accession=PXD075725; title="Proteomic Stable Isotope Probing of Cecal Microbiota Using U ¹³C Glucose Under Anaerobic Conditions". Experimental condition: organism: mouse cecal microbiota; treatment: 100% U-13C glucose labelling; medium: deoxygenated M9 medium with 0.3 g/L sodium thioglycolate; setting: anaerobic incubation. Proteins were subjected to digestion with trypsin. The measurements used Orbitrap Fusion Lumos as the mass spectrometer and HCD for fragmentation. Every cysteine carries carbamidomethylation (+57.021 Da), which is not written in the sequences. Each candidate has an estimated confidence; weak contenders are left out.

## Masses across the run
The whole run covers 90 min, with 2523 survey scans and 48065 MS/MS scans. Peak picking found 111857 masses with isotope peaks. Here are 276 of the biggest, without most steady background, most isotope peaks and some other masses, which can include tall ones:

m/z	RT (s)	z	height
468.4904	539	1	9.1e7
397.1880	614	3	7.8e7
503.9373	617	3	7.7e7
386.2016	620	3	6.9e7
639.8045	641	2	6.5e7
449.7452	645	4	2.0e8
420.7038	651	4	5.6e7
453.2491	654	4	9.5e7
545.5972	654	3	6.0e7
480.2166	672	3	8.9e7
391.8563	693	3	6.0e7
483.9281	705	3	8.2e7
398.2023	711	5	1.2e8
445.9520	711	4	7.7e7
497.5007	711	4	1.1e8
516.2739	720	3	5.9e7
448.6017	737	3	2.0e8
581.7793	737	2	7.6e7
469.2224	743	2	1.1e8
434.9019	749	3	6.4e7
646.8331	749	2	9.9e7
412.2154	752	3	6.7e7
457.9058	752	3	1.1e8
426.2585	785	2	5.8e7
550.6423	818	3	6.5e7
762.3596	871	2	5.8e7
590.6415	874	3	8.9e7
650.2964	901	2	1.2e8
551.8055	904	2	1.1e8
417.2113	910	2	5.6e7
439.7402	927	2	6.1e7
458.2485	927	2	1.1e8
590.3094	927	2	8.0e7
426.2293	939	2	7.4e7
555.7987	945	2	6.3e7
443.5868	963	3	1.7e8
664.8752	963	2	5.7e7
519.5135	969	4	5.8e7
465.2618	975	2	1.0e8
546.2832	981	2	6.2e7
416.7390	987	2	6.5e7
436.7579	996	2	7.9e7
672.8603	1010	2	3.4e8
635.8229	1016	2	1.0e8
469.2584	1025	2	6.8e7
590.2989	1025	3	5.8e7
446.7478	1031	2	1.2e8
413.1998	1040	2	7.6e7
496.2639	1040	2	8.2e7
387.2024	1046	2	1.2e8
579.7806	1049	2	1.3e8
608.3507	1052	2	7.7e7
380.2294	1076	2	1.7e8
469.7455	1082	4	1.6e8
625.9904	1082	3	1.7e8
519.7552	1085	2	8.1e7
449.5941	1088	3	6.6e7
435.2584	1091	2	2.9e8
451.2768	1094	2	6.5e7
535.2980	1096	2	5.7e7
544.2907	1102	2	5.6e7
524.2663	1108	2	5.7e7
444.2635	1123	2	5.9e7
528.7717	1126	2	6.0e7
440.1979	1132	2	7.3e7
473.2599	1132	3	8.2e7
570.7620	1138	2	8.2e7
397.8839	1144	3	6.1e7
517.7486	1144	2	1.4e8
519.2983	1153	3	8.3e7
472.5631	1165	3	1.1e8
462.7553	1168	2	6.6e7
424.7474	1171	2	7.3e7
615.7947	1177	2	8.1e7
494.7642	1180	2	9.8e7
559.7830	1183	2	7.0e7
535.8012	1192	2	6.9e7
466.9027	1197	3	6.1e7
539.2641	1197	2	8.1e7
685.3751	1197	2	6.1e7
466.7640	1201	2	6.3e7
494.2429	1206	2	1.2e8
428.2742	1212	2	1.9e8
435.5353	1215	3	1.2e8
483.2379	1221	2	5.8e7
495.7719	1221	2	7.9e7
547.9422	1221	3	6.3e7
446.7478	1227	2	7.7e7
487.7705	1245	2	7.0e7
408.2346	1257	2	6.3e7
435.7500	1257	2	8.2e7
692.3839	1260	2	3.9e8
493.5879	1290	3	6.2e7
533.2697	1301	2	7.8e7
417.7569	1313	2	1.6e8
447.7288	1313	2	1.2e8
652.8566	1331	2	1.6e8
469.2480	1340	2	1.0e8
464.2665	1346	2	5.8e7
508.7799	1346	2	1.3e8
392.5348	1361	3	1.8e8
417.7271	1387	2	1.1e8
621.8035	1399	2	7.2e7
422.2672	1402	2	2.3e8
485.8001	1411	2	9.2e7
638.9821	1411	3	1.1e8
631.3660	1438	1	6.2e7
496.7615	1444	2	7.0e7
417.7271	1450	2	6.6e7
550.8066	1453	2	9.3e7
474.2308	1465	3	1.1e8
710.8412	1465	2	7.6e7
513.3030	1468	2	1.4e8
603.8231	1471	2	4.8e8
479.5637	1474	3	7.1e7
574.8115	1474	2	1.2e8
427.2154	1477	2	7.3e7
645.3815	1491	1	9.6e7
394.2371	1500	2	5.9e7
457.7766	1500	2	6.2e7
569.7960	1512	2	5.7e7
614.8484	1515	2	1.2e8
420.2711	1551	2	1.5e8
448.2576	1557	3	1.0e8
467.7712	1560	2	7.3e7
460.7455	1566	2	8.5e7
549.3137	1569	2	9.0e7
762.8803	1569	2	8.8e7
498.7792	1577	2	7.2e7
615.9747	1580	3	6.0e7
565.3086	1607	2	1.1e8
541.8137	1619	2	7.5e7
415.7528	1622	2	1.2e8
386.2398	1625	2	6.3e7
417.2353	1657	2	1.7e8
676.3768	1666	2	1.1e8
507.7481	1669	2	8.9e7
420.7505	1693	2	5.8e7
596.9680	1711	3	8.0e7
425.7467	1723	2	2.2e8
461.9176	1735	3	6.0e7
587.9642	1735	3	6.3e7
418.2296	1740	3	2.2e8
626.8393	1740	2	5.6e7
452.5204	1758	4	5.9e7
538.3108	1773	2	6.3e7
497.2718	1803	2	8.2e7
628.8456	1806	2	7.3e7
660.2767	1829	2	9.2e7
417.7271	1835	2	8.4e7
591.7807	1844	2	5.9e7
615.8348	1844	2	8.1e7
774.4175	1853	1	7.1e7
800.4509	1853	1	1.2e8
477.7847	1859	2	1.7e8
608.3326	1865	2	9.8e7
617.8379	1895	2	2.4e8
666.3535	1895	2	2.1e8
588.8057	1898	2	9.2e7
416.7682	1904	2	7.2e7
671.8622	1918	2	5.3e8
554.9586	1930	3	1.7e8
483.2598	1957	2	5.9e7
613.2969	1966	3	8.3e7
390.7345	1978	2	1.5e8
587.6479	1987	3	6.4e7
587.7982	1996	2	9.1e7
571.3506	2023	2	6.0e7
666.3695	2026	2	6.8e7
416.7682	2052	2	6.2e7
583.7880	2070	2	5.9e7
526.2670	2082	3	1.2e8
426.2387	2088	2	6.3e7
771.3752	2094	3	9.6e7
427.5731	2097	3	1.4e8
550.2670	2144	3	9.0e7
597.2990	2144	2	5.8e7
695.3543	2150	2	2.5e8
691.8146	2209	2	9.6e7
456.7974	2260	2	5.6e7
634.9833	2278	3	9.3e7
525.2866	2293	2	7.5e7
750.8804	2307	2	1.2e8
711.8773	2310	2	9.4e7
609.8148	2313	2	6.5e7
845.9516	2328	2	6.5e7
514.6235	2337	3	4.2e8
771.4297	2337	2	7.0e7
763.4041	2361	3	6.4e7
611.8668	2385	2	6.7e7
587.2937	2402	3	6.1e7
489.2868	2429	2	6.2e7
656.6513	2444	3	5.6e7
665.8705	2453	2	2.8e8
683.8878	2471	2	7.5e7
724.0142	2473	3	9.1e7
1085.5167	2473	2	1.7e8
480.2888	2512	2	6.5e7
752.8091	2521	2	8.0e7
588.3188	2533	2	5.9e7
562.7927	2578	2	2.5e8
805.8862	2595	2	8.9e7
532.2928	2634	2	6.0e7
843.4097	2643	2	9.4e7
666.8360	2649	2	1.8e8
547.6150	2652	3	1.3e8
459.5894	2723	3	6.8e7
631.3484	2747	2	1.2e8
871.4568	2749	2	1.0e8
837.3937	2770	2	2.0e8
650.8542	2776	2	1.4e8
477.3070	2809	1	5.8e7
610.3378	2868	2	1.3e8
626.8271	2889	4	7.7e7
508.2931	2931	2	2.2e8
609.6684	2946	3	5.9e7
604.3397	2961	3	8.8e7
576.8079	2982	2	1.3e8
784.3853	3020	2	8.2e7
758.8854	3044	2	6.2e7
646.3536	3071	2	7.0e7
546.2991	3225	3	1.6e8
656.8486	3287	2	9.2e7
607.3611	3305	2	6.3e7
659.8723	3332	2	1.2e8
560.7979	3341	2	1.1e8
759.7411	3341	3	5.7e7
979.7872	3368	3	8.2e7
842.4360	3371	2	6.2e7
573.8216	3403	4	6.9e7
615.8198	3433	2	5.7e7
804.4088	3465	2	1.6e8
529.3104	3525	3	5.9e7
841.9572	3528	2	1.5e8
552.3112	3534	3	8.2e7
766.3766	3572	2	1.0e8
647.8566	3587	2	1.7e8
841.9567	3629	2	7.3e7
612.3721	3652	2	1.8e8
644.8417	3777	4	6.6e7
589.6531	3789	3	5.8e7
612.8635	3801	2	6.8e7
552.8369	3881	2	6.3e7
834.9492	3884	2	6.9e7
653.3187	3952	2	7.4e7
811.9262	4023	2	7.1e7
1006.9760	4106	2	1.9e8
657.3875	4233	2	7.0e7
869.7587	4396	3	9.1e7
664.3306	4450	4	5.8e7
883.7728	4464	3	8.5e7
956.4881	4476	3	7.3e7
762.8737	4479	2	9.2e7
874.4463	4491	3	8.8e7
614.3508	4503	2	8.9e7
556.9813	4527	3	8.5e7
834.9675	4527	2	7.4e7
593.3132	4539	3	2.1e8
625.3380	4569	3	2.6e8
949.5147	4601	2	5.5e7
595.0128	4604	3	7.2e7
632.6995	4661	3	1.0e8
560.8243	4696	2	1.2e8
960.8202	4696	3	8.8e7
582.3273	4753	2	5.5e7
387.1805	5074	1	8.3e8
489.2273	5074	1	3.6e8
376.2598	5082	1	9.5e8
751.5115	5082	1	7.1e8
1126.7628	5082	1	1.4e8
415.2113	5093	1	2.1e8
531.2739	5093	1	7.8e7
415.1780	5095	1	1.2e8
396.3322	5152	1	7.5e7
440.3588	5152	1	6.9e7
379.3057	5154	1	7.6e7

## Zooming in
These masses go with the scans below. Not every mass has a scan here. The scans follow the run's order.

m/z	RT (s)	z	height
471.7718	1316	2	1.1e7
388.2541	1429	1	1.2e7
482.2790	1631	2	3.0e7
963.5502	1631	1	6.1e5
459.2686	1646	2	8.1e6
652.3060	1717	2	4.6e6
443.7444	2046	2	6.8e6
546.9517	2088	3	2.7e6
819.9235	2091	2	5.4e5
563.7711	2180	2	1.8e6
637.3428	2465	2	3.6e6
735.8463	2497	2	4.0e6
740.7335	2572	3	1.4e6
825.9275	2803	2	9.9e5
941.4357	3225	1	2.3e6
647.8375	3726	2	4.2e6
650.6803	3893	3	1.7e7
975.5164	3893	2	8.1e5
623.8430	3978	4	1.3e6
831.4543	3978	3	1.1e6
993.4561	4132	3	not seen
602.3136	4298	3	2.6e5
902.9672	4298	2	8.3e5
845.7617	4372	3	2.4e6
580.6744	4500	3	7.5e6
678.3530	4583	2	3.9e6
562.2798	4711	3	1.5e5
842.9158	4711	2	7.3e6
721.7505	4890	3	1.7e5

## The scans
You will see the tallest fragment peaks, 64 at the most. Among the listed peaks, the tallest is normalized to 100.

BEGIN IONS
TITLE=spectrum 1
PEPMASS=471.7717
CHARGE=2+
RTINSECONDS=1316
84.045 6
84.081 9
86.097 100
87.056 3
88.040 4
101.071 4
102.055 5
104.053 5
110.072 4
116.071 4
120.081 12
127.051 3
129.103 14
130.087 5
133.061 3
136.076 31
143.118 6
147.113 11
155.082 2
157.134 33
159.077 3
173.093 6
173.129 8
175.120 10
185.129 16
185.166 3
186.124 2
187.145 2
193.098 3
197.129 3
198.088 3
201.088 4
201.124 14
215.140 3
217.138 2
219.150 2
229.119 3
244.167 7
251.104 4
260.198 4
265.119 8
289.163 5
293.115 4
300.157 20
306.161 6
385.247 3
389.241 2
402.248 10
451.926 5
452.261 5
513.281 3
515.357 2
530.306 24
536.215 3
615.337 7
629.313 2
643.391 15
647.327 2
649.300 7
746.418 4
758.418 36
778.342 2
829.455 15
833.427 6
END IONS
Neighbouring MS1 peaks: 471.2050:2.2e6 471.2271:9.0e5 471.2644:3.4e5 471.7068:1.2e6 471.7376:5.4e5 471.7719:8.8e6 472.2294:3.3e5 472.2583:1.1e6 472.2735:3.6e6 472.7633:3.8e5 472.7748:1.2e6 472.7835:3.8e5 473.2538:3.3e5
Assigned peaks: 84.045 is Q-17 immonium, 86.097 is L/I immonium, 87.056 is N immonium, 88.040 is D immonium, 101.071 is Q immonium, 157.134 is a2, 175.120 is y1, 185.129 is b2, 201.124 is DI-28 internal, 229.119 is DI internal, 289.163 is y2, 300.157 is b3, 402.248 is y3, 513.281 is y4-17, 530.306 is y4, 643.391 is y5, 758.418 is y6, 829.455 is y7
Hits:
1. LADIQINR (prob. 0.99)

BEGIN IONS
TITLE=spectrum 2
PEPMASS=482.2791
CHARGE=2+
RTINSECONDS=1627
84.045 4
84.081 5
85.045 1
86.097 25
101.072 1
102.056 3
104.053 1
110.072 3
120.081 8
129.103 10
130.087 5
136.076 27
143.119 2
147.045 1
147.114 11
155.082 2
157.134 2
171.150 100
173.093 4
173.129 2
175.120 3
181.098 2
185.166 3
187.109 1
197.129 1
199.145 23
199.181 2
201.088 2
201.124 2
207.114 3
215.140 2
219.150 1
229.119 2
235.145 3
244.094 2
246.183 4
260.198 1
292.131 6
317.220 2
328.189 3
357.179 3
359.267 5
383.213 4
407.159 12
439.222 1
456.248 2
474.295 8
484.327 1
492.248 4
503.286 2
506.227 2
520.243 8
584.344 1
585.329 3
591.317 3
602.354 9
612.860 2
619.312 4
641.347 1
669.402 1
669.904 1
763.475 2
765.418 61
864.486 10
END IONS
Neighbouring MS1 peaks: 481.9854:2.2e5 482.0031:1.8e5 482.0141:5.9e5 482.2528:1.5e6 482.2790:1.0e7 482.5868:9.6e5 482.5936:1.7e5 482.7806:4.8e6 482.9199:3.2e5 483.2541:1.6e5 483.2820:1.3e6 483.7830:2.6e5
Assigned peaks: 84.045 is Q-17 immonium, 84.081 is K-17 immonium, 86.097 is L/I immonium, 101.072 is Q immonium, 129.103 is y1-18, 130.087 is y1-17, 136.076 is Y immonium, 147.114 is y1, 171.150 is a2, 199.145 is b2, 201.124 is DL-28 internal, 229.119 is DL internal, 244.094 is QD internal, 246.183 is y2, 292.131 is YQ internal, 328.189 is DLV internal, 357.179 is QDL internal, 359.267 is y3, 383.213 is y6(2+), 407.159 is YQD internal, 456.248 is QDLV internal, 474.295 is y4, 506.227 is VYQD internal, 520.243 is YQDL internal, 584.344 is y5-18, 585.329 is y5-17, 602.354 is y5, 765.418 is y6, 864.486 is y7
Hits:
1. VVYQDLVK (prob. 0.99)

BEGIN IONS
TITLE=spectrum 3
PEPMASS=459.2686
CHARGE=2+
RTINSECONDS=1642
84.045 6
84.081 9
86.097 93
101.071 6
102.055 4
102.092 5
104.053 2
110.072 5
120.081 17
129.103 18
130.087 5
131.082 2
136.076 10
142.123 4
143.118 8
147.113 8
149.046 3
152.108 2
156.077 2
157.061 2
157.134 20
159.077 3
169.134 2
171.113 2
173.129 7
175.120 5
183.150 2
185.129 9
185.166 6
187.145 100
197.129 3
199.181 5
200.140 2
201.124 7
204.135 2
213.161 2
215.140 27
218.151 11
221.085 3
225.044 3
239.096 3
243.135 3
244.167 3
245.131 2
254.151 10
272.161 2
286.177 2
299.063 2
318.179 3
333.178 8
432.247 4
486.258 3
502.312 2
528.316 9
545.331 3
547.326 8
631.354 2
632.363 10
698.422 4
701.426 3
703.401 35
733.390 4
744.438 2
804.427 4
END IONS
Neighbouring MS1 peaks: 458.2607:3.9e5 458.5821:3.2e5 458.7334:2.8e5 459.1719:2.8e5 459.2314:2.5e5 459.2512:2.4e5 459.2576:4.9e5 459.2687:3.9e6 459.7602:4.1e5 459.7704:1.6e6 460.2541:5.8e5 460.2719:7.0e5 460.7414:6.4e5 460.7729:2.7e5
Assigned peaks: 84.081 is K-17 immonium, 86.097 is L/I immonium, 129.103 is y1-18, 130.087 is y1-17, 131.082 is AS-28 internal, 147.113 is y1, 157.134 is LA-28 internal, 159.077 is AS internal, 185.129 is LA internal, 185.166 is LV-28 internal, 187.145 is a2, 197.129 is b2-18, 200.140 is y2-18, 201.124 is y2-17, 213.161 is LV internal, 215.140 is b2, 218.151 is y2, 254.151 is LAS-18 internal, 272.161 is LAS internal, 286.177 is b3, 333.178 is y3, 432.247 is y4, 545.331 is y5, 632.363 is y6, 703.401 is y7
Hits:
1. TLASLVDAK (prob. 0.99)

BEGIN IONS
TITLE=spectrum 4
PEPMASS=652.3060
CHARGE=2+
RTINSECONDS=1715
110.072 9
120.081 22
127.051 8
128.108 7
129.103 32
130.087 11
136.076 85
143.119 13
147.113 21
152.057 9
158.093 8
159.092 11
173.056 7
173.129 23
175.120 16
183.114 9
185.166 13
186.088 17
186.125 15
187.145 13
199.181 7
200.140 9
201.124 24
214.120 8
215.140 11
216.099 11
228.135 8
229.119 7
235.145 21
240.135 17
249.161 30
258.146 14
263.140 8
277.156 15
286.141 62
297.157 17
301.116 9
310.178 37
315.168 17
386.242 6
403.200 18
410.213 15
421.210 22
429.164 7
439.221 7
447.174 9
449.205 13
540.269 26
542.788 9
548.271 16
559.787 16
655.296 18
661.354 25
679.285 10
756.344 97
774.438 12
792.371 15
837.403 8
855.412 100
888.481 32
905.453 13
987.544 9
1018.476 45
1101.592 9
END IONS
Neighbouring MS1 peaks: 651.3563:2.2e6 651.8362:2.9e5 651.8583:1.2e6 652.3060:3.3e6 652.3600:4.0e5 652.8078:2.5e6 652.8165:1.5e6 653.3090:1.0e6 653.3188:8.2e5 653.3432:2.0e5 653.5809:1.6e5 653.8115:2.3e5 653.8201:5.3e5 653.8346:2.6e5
Assigned peaks: 129.103 is y1-18, 130.087 is y1-17, 136.076 is Y immonium, 147.113 is y1, 173.056 is b2, 229.119 is DL internal, 235.145 is YV-28 internal, 249.161 is LY-28 internal, 258.146 is a3, 263.140 is YV internal, 277.156 is LY internal, 286.141 is b3, 310.178 is y2, 421.210 is y3-18, 439.221 is y3, 447.174 is TDTE internal, 449.205 is b4, 540.269 is y4, 548.271 is b5, 655.296 is y5, 756.344 is y6, 837.403 is y7-18, 855.412 is y7, 1018.476 is y8
Hits:
1. GDLYVTDTEYK (prob. 0.99)
Probable second peptide in the scan: VTNVNILNTADK, charge 2, m/z 651.36; its peaks: 201.124 is b2, 315.168 is b3, 661.354 is y6, 774.438 is y7, 888.481 is y8, 1101.592 is y10

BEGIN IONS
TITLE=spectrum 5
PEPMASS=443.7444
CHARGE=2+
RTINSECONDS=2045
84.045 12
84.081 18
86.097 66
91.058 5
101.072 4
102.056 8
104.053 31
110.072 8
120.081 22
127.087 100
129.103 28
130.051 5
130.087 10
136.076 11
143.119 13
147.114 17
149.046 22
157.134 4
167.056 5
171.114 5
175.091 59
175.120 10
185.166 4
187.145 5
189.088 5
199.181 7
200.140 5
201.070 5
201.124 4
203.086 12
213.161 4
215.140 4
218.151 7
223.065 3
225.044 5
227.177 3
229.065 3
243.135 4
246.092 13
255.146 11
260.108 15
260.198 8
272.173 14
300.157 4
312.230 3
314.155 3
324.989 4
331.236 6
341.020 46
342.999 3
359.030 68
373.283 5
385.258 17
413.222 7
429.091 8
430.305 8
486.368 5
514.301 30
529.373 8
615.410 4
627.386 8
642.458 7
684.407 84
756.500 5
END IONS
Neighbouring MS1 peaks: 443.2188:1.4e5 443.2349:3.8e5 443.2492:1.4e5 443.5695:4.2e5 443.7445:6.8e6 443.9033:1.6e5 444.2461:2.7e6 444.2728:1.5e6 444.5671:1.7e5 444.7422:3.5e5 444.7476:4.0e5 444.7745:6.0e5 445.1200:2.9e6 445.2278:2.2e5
Assigned peaks: 84.045 is E-18 immonium, 86.097 is L/I immonium, 102.056 is E immonium, 104.053 is M immonium, 175.091 is a2, 175.120 is y1, 203.086 is b2, 255.146 is y2-17, 260.108 is b3, 272.173 is y2, 300.157 is GLE internal, 385.258 is y3, 514.301 is y4, 627.386 is y5, 684.407 is y6
Hits:
1. AMGLEIPR (prob. 0.99)
Probable second peptide in the scan: MNIVVLAK, charge 2, m/z 444.27; its peaks: 147.114 is y1, 218.151 is y2, 246.092 is b2, 331.236 is y3, 430.305 is y4, 529.373 is y5, 642.458 is y6, 756.500 is y7

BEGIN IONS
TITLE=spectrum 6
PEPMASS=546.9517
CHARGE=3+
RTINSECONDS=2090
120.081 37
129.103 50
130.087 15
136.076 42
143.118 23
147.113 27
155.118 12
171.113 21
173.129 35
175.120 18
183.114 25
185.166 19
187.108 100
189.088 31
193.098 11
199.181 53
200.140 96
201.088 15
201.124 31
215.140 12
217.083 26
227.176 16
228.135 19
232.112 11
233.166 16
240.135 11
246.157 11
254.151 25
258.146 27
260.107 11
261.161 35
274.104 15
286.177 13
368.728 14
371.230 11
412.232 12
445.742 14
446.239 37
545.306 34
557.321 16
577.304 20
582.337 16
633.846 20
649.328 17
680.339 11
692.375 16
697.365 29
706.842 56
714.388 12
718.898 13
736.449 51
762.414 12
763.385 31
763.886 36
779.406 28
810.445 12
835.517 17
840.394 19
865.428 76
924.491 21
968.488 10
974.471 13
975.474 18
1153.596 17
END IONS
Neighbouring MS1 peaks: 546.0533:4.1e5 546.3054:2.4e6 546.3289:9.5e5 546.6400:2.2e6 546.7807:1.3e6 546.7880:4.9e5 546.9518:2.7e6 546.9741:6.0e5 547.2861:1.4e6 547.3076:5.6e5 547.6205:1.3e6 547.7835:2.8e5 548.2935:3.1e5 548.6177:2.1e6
Assigned peaks: 129.103 is y1-18, 130.087 is y1-17, 136.076 is Y immonium, 147.113 is y1, 199.181 is a2, 227.176 is b2, 649.328 is y11(2+), 706.842 is y12(2+), 763.385 is y13(2+), 763.886 is y13(2+) 13C, 840.394 is y7, 968.488 is y8
Hits:
1. ILDTVEKGYMINDK (prob. 0.90)

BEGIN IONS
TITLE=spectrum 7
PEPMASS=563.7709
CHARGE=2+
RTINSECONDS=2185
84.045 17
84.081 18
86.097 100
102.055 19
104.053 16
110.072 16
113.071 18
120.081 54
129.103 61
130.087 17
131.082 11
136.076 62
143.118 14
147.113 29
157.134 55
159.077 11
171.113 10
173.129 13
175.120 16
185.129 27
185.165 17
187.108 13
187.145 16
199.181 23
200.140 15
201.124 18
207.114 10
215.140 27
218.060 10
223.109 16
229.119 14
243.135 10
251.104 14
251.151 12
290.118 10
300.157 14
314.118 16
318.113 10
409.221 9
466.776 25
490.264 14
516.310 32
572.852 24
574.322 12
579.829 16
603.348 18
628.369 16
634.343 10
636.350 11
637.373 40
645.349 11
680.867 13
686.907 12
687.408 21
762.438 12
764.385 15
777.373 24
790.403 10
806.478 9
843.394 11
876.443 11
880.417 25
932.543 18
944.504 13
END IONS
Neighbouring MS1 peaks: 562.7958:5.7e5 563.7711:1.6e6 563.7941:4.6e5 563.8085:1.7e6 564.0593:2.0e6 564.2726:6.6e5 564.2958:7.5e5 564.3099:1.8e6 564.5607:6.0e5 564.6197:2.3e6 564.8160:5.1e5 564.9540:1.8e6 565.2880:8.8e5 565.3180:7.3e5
Assigned peaks: 84.081 is K-17 immonium, 104.053 is M immonium, 129.103 is y1-18, 130.087 is y1-17, 136.076 is Y immonium, 147.113 is y1, 200.140 is y2-18, 201.124 is y2-17, 223.109 is a2, 251.104 is b2, 777.373 is y7, 876.443 is y8
Hits:
1. YSVGAMWNAK (prob. 0.55)

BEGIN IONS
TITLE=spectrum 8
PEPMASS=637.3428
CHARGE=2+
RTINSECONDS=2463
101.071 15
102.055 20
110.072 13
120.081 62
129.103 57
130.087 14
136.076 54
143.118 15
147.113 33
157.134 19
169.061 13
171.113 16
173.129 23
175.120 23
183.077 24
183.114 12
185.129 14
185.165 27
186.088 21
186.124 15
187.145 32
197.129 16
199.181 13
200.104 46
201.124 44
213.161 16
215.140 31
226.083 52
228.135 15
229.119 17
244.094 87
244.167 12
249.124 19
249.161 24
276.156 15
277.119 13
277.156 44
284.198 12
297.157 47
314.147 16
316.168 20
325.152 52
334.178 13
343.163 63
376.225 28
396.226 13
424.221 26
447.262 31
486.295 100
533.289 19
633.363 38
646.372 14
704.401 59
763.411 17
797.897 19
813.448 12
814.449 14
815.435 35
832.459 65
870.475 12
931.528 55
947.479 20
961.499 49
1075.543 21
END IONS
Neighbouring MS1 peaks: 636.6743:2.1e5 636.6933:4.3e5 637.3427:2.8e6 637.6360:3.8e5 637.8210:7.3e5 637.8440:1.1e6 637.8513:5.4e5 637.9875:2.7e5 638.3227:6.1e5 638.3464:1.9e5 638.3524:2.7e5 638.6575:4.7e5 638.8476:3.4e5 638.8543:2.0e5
Assigned peaks: 101.071 is Q immonium, 102.055 is a1, 120.081 is F immonium, 129.103 is y1-18, 130.087 is y1-17, 147.113 is y1, 200.104 is QA internal, 226.083 is b2-18, 228.135 is VQ internal, 244.094 is b2, 276.156 is y2, 316.168 is AFP internal, 325.152 is b3-18, 343.163 is b3, 424.221 is b4-18, 486.295 is y4, 633.363 is y5, 704.401 is y6, 814.449 is y7-18, 815.435 is y7-17, 832.459 is y7, 931.528 is y8
Hits:
1. ENVVQAFPIEK (prob. 0.99)

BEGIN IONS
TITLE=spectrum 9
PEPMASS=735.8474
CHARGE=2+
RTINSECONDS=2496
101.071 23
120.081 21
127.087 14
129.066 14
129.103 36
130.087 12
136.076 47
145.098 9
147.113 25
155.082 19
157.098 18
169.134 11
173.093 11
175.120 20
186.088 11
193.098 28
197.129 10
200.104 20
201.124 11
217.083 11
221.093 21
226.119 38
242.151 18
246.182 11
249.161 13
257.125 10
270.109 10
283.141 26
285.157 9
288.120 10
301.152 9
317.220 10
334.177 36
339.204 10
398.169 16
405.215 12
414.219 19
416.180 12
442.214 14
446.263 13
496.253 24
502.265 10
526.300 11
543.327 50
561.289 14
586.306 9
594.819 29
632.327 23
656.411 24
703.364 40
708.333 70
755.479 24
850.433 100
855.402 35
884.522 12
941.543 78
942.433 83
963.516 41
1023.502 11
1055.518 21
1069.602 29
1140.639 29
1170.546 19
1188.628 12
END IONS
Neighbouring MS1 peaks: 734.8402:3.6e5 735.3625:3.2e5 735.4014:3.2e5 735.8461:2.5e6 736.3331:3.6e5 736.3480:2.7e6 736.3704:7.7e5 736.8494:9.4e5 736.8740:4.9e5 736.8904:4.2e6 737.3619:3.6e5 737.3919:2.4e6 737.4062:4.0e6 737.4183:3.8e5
Assigned peaks: 101.071 is a2, 120.081 is F immonium, 129.066 is b2, 136.076 is Y immonium, 175.120 is y1, 200.104 is b3, 270.109 is ATD-18 internal, 283.141 is b4-18, 288.120 is ATD internal, 301.152 is b4, 398.169 is b5-18, 416.180 is b5, 496.253 is y4, 708.333 is y6, 855.402 is y7, 942.433 is y8, 1055.518 is y9, 1170.546 is y10
Hits:
1. GAATDISFPDSAYR (prob. 0.99)

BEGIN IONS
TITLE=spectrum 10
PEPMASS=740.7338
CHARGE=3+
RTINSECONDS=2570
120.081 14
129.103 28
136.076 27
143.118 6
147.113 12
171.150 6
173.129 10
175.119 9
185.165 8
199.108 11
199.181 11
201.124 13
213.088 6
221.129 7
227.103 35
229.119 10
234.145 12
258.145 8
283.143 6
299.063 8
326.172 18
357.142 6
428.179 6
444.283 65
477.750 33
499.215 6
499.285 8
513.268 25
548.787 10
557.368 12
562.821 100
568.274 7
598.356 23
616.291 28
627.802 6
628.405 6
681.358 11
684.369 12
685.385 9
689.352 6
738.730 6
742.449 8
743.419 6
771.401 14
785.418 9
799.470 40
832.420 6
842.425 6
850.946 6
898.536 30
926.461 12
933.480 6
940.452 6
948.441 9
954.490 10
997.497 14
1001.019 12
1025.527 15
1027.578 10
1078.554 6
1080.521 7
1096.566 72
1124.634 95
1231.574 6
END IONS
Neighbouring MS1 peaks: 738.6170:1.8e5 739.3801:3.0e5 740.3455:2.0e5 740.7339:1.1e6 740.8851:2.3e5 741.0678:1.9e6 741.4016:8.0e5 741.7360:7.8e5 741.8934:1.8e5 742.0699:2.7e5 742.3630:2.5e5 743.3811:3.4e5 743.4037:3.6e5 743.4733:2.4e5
Assigned peaks: 129.103 is a2, 147.113 is y1, 173.129 is LS-28 internal, 199.108 is PE-28 internal, 201.124 is LS internal, 213.088 is PD internal, 227.103 is PE internal, 229.119 is EV internal, 234.145 is y2, 326.172 is PEV internal, 357.142 is SGPD internal, 444.283 is y4, 477.750 is b10(2+), 499.285 is b5, 513.268 is b11(2+), 548.787 is b12(2+), 557.368 is y5, 562.821 is y11(2+), 568.274 is PEVGNA internal, 598.356 is b6, 628.405 is y6, 685.385 is b7, 742.449 is y7, 799.470 is y8, 832.420 is b18(2+), 898.536 is y9, 954.490 is b10, 1025.527 is b11, 1027.578 is y10, 1078.554 is b12-18, 1096.566 is b12, 1124.634 is y11
Hits:
1. VGDKVVSGPDAAPEVGNALPLSK (prob. 0.99)

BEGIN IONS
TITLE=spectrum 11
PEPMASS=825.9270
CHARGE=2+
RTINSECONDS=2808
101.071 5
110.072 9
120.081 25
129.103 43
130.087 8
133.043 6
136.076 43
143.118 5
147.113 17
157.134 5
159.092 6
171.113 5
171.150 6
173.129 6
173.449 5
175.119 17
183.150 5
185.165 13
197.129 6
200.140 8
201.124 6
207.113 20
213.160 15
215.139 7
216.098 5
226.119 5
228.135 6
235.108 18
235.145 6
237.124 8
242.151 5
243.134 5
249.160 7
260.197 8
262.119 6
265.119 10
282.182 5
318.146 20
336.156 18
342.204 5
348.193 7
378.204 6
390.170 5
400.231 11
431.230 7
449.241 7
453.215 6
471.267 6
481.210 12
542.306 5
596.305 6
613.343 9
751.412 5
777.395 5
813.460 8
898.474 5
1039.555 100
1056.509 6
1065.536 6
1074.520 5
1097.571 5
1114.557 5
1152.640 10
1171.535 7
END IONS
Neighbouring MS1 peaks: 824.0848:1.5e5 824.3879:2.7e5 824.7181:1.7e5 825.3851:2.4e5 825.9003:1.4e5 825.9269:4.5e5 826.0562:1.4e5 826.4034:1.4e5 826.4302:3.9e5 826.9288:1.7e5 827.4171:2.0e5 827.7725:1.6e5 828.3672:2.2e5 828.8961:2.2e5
Assigned peaks: 101.071 is Q immonium, 136.076 is Y immonium, 173.129 is SI-28 internal, 175.119 is y1, 201.124 is SI internal, 207.113 is a2, 226.119 is PQ internal, 235.108 is b2, 237.124 is YT-28 internal, 265.119 is YT internal, 318.146 is b3-18, 336.156 is b3, 378.204 is TYL internal, 400.231 is y3, 471.267 is y4, 481.210 is b4-18, 542.306 is y5, 613.343 is y6, 813.460 is y8, 1039.555 is y10, 1152.640 is y11
Hits:
1. AYTYLPESIAAAPQR (prob. 0.99)

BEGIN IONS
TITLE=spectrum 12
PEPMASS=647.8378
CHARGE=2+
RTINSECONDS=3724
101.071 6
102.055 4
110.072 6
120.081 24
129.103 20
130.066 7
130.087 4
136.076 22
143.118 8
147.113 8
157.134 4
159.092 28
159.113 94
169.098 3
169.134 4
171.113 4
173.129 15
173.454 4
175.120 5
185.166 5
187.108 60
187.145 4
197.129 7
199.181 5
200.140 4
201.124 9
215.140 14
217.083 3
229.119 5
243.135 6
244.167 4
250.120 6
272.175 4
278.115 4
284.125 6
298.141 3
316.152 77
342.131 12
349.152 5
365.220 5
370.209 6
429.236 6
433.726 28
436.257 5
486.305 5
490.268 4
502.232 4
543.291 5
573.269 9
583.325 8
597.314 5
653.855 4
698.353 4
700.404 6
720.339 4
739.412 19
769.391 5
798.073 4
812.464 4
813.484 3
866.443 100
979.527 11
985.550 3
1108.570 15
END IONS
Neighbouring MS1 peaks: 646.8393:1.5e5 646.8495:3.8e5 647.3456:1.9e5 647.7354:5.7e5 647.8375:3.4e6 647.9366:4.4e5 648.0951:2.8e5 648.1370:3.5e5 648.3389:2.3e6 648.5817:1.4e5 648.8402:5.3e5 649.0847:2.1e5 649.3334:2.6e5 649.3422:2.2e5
Assigned peaks: 102.055 is E immonium, 120.081 is F immonium, 129.103 is y1-18, 130.087 is y1-17, 147.113 is y1, 159.113 is a2, 169.098 is b2-18, 187.108 is b2, 201.124 is VE-28 internal, 215.140 is EL-28 internal, 229.119 is VE internal, 243.135 is EL internal, 284.125 is PAD internal, 298.141 is b3-18, 316.152 is b3, 365.220 is y3, 429.236 is b4, 433.726 is y8(2+), 436.257 is y4, 490.268 is y9(2+), 502.232 is PADFA internal, 573.269 is PADFAA internal, 583.325 is y5, 698.353 is y6, 769.391 is y7, 866.443 is y8, 979.527 is y9, 1108.570 is y10
Hits:
1. SVELPADFAAFK (prob. 0.99)

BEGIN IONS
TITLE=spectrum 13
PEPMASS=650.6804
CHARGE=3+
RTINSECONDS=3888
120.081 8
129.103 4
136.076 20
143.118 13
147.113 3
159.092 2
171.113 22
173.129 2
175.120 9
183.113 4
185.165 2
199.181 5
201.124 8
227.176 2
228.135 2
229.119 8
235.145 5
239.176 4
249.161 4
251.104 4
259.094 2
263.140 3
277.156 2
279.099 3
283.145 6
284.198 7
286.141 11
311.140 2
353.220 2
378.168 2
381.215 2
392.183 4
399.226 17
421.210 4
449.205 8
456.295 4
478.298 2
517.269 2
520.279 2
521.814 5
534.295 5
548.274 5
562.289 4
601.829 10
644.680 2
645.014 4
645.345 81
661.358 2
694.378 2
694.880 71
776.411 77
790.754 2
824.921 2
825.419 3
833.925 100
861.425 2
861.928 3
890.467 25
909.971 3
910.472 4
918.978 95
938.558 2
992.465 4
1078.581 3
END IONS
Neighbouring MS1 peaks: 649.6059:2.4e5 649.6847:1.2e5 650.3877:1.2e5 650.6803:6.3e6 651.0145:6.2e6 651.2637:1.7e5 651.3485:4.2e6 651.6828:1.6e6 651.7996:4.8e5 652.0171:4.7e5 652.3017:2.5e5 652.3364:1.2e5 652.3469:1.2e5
Assigned peaks: 120.081 is F immonium, 136.076 is Y immonium, 143.118 is a2, 171.113 is b2, 175.120 is y1, 201.124 is LD-28 internal, 229.119 is LD internal, 235.145 is YV-28 internal, 251.104 is DY-28 internal, 263.140 is YV internal, 279.099 is DY internal, 284.198 is b3, 286.141 is GLD internal, 378.168 is DYV internal, 381.215 is b4-18, 392.183 is LDY internal, 399.226 is b4, 449.205 is GLDY internal, 456.295 is y4, 478.298 is y8(2+), 521.814 is y9(2+), 534.295 is a5, 562.289 is b5, 601.829 is y10(2+), 644.680 is precursor-18(3+), 645.014 is precursor-17(3+), 645.345 is y11(2+), 661.358 is b6, 694.880 is y12(2+), 776.411 is y13(2+), 824.921 is y14-18(2+), 825.419 is y14-17(2+), 833.925 is y14(2+), 890.467 is y15(2+), 909.971 is y16-18(2+), 910.472 is y16-17(2+), 918.978 is y16(2+), 938.558 is y8-17
Hits:
1. IGLDYVSCSPFRVPIAR (prob. 0.99)

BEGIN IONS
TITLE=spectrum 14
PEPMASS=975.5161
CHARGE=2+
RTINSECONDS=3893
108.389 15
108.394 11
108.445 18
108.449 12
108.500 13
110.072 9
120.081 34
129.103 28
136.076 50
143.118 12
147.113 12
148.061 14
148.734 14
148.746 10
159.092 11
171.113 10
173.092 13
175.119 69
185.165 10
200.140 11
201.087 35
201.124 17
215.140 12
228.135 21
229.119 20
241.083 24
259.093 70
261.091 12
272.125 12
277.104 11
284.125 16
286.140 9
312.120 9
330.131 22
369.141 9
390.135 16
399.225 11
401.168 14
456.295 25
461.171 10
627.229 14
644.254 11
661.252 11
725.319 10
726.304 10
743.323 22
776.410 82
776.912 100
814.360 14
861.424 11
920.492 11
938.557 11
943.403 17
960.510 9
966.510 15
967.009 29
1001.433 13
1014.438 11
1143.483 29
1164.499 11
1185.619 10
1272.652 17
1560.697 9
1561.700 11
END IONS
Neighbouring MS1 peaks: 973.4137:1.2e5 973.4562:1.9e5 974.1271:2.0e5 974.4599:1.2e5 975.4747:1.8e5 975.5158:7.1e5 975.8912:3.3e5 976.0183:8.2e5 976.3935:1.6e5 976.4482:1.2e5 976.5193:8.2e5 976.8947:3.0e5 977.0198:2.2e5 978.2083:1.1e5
Same neutral mass as scan 13, in a different charge state and at about the same time. Recurring here: that scan's b2, b4, y1, y4 and y13(2+).
Assigned peaks: 120.081 is F immonium, 136.076 is Y immonium, 143.118 is a2, 171.113 is b2, 175.119 is y1, 286.140 is GLD internal, 399.225 is b4, 456.295 is y4, 776.410 is y13(2+), 776.912 is y13(2+) 13C, 938.557 is y8-17, 966.510 is precursor-18(2+), 967.009 is precursor-17(2+), 1185.619 is y10-17, 1272.652 is y11-17
Hits:
1. IGLDYVSCSPFRVPIAR (prob. 0.90)

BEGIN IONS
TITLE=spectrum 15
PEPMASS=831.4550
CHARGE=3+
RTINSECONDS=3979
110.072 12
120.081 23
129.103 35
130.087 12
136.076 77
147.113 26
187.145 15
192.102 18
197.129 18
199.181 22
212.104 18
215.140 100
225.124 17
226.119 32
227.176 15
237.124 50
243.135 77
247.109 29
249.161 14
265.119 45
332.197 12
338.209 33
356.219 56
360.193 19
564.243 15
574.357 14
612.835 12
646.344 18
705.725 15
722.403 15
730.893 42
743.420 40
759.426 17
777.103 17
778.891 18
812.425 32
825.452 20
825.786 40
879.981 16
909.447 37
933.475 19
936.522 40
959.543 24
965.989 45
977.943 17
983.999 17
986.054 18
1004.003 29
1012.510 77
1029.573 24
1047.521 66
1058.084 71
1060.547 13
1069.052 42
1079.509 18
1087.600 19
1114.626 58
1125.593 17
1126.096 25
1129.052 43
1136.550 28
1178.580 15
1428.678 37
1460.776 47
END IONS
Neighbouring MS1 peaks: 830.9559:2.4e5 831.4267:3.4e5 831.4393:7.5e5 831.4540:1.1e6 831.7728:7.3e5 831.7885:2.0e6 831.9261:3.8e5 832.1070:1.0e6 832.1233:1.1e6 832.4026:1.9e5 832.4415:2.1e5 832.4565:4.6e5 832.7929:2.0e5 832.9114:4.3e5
Assigned peaks: 110.072 is H immonium, 129.103 is y1-18, 130.087 is y1-17, 136.076 is Y immonium, 147.113 is y1, 237.124 is a2, 247.109 is b2-18, 265.119 is b2, 360.193 is b3-18, 612.835 is y11(2+), 646.344 is y6, 705.725 is y20(3+), 743.420 is y21(3+), 759.426 is y7, 777.103 is y22(3+), 825.452 is precursor-18(3+), 825.786 is precursor-17(3+), 879.981 is y16(2+), 936.522 is y17(2+), 959.543 is y9, 986.054 is y18(2+), 1029.573 is y19(2+), 1058.084 is y20(2+), 1087.600 is y10, 1114.626 is y21(2+)
Hits:
1. YTLGSVLNHVALHQTVIGLEAEK (prob. 0.99)

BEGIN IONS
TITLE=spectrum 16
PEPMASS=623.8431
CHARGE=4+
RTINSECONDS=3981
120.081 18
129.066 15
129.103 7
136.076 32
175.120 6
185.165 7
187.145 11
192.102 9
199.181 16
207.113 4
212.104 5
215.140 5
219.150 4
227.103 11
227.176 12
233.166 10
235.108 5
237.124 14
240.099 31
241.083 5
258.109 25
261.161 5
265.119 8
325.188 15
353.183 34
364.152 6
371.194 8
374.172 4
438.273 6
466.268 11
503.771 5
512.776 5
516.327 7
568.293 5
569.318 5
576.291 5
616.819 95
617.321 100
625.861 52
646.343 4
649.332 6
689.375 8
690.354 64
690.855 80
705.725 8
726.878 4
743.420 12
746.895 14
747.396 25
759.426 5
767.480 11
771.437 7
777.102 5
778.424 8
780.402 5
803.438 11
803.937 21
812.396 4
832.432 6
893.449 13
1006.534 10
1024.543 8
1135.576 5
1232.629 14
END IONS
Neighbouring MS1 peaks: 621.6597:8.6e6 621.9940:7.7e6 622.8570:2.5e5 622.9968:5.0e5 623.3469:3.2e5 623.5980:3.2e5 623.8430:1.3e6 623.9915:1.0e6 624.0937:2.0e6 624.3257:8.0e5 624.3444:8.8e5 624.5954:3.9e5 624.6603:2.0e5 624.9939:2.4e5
Same neutral mass as scan 15, at another charge and at about the same time. Recurring here: that scan's b2, y6, y7, y20(3+), y21(3+) and y22(3+).
Assigned peaks: 129.103 is y1-18, 136.076 is Y immonium, 237.124 is a2, 265.119 is b2, 646.343 is y6, 705.725 is y20(3+), 743.420 is y21(3+), 759.426 is y7, 777.102 is y22(3+)
Hits:
1. YTLGSVLNHVALHQTVIGLEAEK (prob. 0.60)

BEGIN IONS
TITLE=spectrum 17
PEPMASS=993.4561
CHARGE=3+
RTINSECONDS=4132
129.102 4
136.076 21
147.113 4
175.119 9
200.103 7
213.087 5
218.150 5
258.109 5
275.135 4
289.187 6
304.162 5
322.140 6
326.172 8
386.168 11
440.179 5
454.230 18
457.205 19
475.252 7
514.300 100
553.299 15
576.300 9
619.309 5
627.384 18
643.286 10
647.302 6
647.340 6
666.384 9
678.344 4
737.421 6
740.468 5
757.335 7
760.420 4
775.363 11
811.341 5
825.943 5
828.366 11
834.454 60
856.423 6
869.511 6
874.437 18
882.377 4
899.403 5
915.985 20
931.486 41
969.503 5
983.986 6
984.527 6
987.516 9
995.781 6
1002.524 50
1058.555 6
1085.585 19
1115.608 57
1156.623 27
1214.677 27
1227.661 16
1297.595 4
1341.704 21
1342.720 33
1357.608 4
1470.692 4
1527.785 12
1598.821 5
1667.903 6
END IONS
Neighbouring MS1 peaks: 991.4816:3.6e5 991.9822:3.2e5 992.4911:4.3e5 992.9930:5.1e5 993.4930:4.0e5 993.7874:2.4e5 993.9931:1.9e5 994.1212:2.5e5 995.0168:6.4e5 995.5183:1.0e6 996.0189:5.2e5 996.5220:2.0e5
Assigned peaks: 129.102 is y1-18, 136.076 is Y immonium, 147.113 is y1, 218.150 is y2, 258.109 is b3, 678.344 is y7, 1297.595 is y12
Hits:
1. ADADKVGDNEYLQYVDEDFIASQSSAK (prob. 0.60)
Probable second peptide in the scan: ADAQAWNAATDELLPIER, charge 2, m/z 992.49; its peaks: 175.119 is y1, 304.162 is y2, 386.168 is b4, 457.205 is b5, 514.300 is y4, 627.384 is y5, 643.286 is b6, 740.468 is y6, 828.366 is b8, 869.511 is y7, 899.403 is b9, 1085.585 is y9, 1156.623 is y10, 1227.661 is y11, 1341.704 is y12, 1357.608 is b13, 1470.692 is b14, 1527.785 is y13, 1598.821 is y14

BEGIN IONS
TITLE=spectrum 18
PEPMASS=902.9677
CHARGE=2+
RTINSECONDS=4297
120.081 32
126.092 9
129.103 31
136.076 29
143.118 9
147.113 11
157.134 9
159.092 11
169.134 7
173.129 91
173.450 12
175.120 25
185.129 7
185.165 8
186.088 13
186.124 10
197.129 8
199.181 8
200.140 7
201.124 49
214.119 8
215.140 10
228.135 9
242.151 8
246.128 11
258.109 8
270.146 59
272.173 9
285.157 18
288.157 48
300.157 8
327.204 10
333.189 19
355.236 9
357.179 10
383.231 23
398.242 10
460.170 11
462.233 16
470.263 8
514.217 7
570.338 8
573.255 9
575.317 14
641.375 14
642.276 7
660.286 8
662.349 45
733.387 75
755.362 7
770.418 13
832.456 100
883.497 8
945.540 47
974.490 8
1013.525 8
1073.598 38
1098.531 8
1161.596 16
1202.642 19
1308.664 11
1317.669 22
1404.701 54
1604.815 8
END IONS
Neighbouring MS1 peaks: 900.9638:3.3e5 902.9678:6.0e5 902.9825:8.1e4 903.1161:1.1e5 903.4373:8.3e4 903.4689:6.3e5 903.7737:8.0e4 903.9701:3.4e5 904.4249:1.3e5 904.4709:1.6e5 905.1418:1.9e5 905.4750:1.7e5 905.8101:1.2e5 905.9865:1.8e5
Assigned peaks: 173.129 is a2, 175.120 is y1, 201.124 is b2, 242.151 is QI internal, 258.109 is EQ internal, 270.146 is b3-18, 288.157 is b3, 333.189 is y3, 383.231 is b4-18, 460.170 is SDEQ internal, 462.233 is y4, 470.263 is b5-18, 575.317 is y5, 662.349 is y6, 733.387 is y7, 832.456 is y8, 945.540 is y9, 1073.598 is y10, 1202.642 is y11, 1317.669 is y12, 1404.701 is y13, 1604.815 is y15
Hits:
1. SISISDEQIVASLESAR (prob. 0.99)

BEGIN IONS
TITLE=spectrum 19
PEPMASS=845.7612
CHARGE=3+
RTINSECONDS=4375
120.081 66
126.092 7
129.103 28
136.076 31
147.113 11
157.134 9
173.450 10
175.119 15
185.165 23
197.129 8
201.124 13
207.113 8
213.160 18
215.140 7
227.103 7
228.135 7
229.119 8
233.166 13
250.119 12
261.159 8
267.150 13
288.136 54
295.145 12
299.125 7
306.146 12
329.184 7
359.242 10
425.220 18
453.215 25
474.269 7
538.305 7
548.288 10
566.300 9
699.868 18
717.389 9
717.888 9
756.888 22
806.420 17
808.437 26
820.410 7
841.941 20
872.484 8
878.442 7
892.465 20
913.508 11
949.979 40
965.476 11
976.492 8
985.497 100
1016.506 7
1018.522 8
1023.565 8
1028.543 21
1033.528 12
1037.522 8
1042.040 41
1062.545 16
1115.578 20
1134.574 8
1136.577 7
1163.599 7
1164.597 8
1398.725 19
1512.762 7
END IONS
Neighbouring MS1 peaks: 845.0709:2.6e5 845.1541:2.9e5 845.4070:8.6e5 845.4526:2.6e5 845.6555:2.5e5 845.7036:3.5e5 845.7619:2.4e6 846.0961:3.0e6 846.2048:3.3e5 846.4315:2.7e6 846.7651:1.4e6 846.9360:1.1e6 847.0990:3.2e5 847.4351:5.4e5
Assigned peaks: 120.081 is F immonium, 175.119 is y1, 185.165 is LV-28 internal, 201.124 is DI-28 internal, 213.160 is LV internal, 229.119 is DI internal, 233.166 is FI-28 internal, 261.159 is FI internal, 267.150 is FF-28 internal, 288.136 is b3-18, 295.145 is FF internal, 306.146 is b3, 359.242 is y3, 425.220 is a4, 453.215 is b4, 474.269 is y4, 538.305 is a5, 548.288 is b5-18, 566.300 is b5, 699.868 is y13(2+), 756.888 is y14(2+), 806.420 is y15(2+), 841.941 is y16(2+), 872.484 is y8, 892.465 is y17(2+), 949.979 is y18(2+), 976.492 is y19-18(2+), 985.497 is y19(2+), 1033.528 is y20-17(2+), 1042.040 is y20(2+), 1115.578 is y21(2+), 1398.725 is y13, 1512.762 is y14
Hits:
1. GTFFIADTAVNPDADKDALVDIAR (prob. 0.99)

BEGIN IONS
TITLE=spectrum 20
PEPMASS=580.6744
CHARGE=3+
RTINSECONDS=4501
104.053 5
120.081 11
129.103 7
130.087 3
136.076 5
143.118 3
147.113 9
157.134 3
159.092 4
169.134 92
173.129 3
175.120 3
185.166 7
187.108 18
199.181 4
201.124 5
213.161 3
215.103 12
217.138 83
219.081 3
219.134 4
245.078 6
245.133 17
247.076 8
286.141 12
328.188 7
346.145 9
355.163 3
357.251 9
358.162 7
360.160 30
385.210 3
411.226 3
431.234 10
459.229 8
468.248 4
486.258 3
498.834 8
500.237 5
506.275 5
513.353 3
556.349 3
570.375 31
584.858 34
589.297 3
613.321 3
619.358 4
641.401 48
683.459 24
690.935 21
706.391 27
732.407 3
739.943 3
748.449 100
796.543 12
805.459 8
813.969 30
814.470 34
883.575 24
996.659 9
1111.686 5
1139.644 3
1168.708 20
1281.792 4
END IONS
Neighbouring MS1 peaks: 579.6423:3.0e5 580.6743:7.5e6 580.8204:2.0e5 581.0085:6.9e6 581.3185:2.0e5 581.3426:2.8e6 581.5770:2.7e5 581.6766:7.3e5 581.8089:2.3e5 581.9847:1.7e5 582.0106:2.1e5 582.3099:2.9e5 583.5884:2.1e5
Assigned peaks: 104.053 is M immonium, 129.103 is y1-18, 130.087 is y1-17, 147.113 is y1, 173.129 is LS-28 internal, 185.166 is VI-28 internal, 187.108 is DV-28 internal, 201.124 is LS internal, 213.161 is VI internal, 215.103 is DV internal, 217.138 is a2, 219.081 is MD-28 internal, 245.133 is b2, 247.076 is MD internal, 286.141 is IGD internal, 328.188 is DVI internal, 346.145 is MDV internal, 357.251 is y3, 360.160 is b3, 385.210 is DVIG internal, 431.234 is a4, 459.229 is b4, 498.834 is y9(2+), 513.353 is y4, 556.349 is y10(2+), 570.375 is y5, 584.858 is y11(2+), 641.401 is y12(2+), 683.459 is y6, 690.935 is y13(2+), 732.407 is b14-17(2+), 748.449 is y14(2+), 796.543 is y7, 805.459 is y15-17(2+), 813.969 is y15(2+), 814.470 is y15(2+) 13C, 883.575 is y8, 996.659 is y9, 1111.686 is y10, 1168.708 is y11, 1281.792 is y12
Hits:
1. LMDVIGDLSLIGRPIK (prob. 0.99)

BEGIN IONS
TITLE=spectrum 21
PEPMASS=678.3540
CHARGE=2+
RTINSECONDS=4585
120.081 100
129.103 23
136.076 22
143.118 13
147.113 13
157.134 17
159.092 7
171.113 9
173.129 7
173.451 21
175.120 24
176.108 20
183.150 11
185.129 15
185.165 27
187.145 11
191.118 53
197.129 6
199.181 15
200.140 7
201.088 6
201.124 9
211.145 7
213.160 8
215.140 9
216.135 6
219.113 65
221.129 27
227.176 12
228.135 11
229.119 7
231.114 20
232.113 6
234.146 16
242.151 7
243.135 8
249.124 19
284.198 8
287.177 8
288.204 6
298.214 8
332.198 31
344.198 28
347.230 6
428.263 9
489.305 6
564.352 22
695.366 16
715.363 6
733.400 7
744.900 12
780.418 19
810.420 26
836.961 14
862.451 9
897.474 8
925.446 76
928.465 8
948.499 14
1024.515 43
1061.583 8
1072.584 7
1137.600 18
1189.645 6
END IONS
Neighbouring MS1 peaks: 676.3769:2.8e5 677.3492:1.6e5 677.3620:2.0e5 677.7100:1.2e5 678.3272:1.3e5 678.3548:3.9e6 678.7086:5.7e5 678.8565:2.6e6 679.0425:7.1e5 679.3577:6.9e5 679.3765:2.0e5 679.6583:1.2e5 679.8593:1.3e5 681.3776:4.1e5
Assigned peaks: 120.081 is F immonium, 136.076 is Y immonium, 157.134 is AL-28 internal, 175.120 is y1, 185.129 is AL internal, 185.165 is LV-28 internal, 191.118 is a2, 199.181 is IL-28 internal, 213.160 is LV internal, 219.113 is b2, 227.176 is IL internal, 284.198 is ALV internal, 288.204 is y2, 332.198 is b3, 564.352 is y4, 810.420 is y6, 925.446 is y7, 1024.515 is y8, 1137.600 is y9
Hits:
1. FALVDMDYILR (prob. 0.99)

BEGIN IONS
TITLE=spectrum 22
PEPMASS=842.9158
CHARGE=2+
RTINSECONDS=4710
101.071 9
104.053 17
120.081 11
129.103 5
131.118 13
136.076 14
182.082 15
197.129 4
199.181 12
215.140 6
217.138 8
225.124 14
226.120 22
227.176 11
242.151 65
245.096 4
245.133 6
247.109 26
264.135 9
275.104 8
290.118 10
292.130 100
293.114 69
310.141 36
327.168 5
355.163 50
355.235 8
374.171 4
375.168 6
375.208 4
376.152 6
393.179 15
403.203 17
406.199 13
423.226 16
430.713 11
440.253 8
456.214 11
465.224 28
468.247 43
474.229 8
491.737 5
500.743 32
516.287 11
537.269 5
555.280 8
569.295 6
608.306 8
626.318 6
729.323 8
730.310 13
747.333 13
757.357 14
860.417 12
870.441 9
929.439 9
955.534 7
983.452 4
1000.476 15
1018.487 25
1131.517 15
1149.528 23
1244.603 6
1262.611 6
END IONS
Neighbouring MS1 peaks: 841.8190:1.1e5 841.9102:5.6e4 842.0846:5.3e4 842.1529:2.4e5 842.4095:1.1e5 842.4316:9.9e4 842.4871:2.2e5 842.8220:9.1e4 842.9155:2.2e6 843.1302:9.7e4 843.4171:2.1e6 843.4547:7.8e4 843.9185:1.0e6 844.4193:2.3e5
Assigned peaks: 101.071 is a1, 104.053 is M immonium, 136.076 is Y immonium, 182.082 is y1, 199.181 is IL-28 internal, 217.138 is MI-28 internal, 226.120 is PQ internal, 227.176 is IL internal, 242.151 is LQ internal, 245.133 is MI internal, 264.135 is a2, 275.104 is b2-17, 290.118 is SAM internal, 292.130 is b2, 293.114 is y2-17, 310.141 is y2, 327.168 is TPQ internal, 355.163 is PQE internal, 355.235 is ILQ internal, 375.168 is b3-18, 376.152 is b3-17, 393.179 is b3, 403.203 is ISAM internal, 406.199 is y3-17, 423.226 is y3, 456.214 is TPQE internal, 468.247 is PQEI internal, 555.280 is PQEIS internal, 626.318 is PQEISA internal, 729.323 is b6-18, 730.310 is b6-17, 747.333 is b6, 860.417 is b7, 929.439 is b8-18, 1000.476 is b9-18, 1018.487 is b9, 1131.517 is b10-18, 1149.528 is b10, 1244.603 is b11-18, 1262.611 is b11
Hits:
1. QYTPQEISAMILQY (prob. 0.99)

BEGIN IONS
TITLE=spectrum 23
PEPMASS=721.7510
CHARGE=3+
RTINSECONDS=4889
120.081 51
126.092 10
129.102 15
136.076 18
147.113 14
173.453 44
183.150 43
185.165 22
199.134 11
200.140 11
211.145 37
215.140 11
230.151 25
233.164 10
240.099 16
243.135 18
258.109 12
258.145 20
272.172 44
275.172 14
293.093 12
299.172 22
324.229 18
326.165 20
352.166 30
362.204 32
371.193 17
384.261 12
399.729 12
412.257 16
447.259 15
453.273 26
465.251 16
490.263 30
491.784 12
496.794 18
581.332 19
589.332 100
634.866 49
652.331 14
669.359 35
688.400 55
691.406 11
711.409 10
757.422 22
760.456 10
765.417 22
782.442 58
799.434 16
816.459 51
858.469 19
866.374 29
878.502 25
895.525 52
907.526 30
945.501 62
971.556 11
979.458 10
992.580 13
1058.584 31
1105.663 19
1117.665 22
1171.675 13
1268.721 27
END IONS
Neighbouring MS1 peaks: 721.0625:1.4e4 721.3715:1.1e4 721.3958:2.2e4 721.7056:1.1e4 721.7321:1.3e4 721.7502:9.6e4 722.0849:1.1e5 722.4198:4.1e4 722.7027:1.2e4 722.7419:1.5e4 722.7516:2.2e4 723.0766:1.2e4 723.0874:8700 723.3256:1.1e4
Assigned peaks: 129.102 is y1-18, 147.113 is y1, 183.150 is LP-28 internal, 200.140 is y2-18, 211.145 is LP internal, 215.140 is EI-28 internal, 240.099 is QE-18 internal, 243.135 is EI internal, 258.109 is QE internal, 258.145 is y3-17, 275.172 is y3, 299.172 is b3, 324.229 is ILP internal, 362.204 is y4, 371.193 is IQE internal, 384.261 is a4, 399.729 is y8-18(2+), 412.257 is b4, 453.273 is EILP internal, 490.263 is y5, 581.332 is PLLEQ internal, 589.332 is y6, 634.866 is y12(2+), 652.331 is b6-17, 669.359 is b6, 688.400 is y7, 691.406 is y13(2+), 765.417 is b7-17, 782.442 is b7, 799.434 is y8-17, 816.459 is y8, 878.502 is b8-17, 895.525 is b8, 945.501 is y9, 992.580 is b9, 1058.584 is y10, 1105.663 is b10, 1171.675 is y11, 1268.721 is y12
Hits:
1. IANIQEILPLLEQVVQSGAK (prob. 0.99)

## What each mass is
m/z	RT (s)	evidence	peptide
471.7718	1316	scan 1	LADIQINR
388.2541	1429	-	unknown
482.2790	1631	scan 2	VVYQDLVK
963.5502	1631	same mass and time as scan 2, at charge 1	VVYQDLVK
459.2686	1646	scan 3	TLASLVDAK
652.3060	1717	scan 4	GDLYVTDTEYK
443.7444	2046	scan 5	AMGLEIPR
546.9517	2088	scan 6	ILDTVEKGYMINDK
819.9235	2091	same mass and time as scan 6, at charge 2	ILDTVEKGYMINDK
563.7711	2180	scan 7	YSVGAMWNAK (uncertain)
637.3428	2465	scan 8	ENVVQAFPIEK
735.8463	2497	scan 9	GAATDISFPDSAYR
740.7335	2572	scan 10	VGDKVVSGPDAAPEVGNALPLSK
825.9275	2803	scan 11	AYTYLPESIAAAPQR
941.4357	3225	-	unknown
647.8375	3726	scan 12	SVELPADFAAFK
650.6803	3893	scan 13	IGLDYVSCSPFRVPIAR
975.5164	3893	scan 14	IGLDYVSCSPFRVPIAR
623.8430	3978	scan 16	YTLGSVLNHVALHQTVIGLEAEK (uncertain)
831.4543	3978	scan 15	YTLGSVLNHVALHQTVIGLEAEK
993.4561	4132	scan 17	ADADKVGDNEYLQYVDEDFIASQSSAK (uncertain)
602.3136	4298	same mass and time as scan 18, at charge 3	SISISDEQIVASLESAR
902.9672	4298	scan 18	SISISDEQIVASLESAR
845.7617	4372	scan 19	GTFFIADTAVNPDADKDALVDIAR
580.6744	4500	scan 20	LMDVIGDLSLIGRPIK
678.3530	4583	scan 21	FALVDMDYILR
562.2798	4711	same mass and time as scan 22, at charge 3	QYTPQEISAMILQY
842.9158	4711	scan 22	QYTPQEISAMILQY
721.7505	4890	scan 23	IANIQEILPLLEQVVQSGAK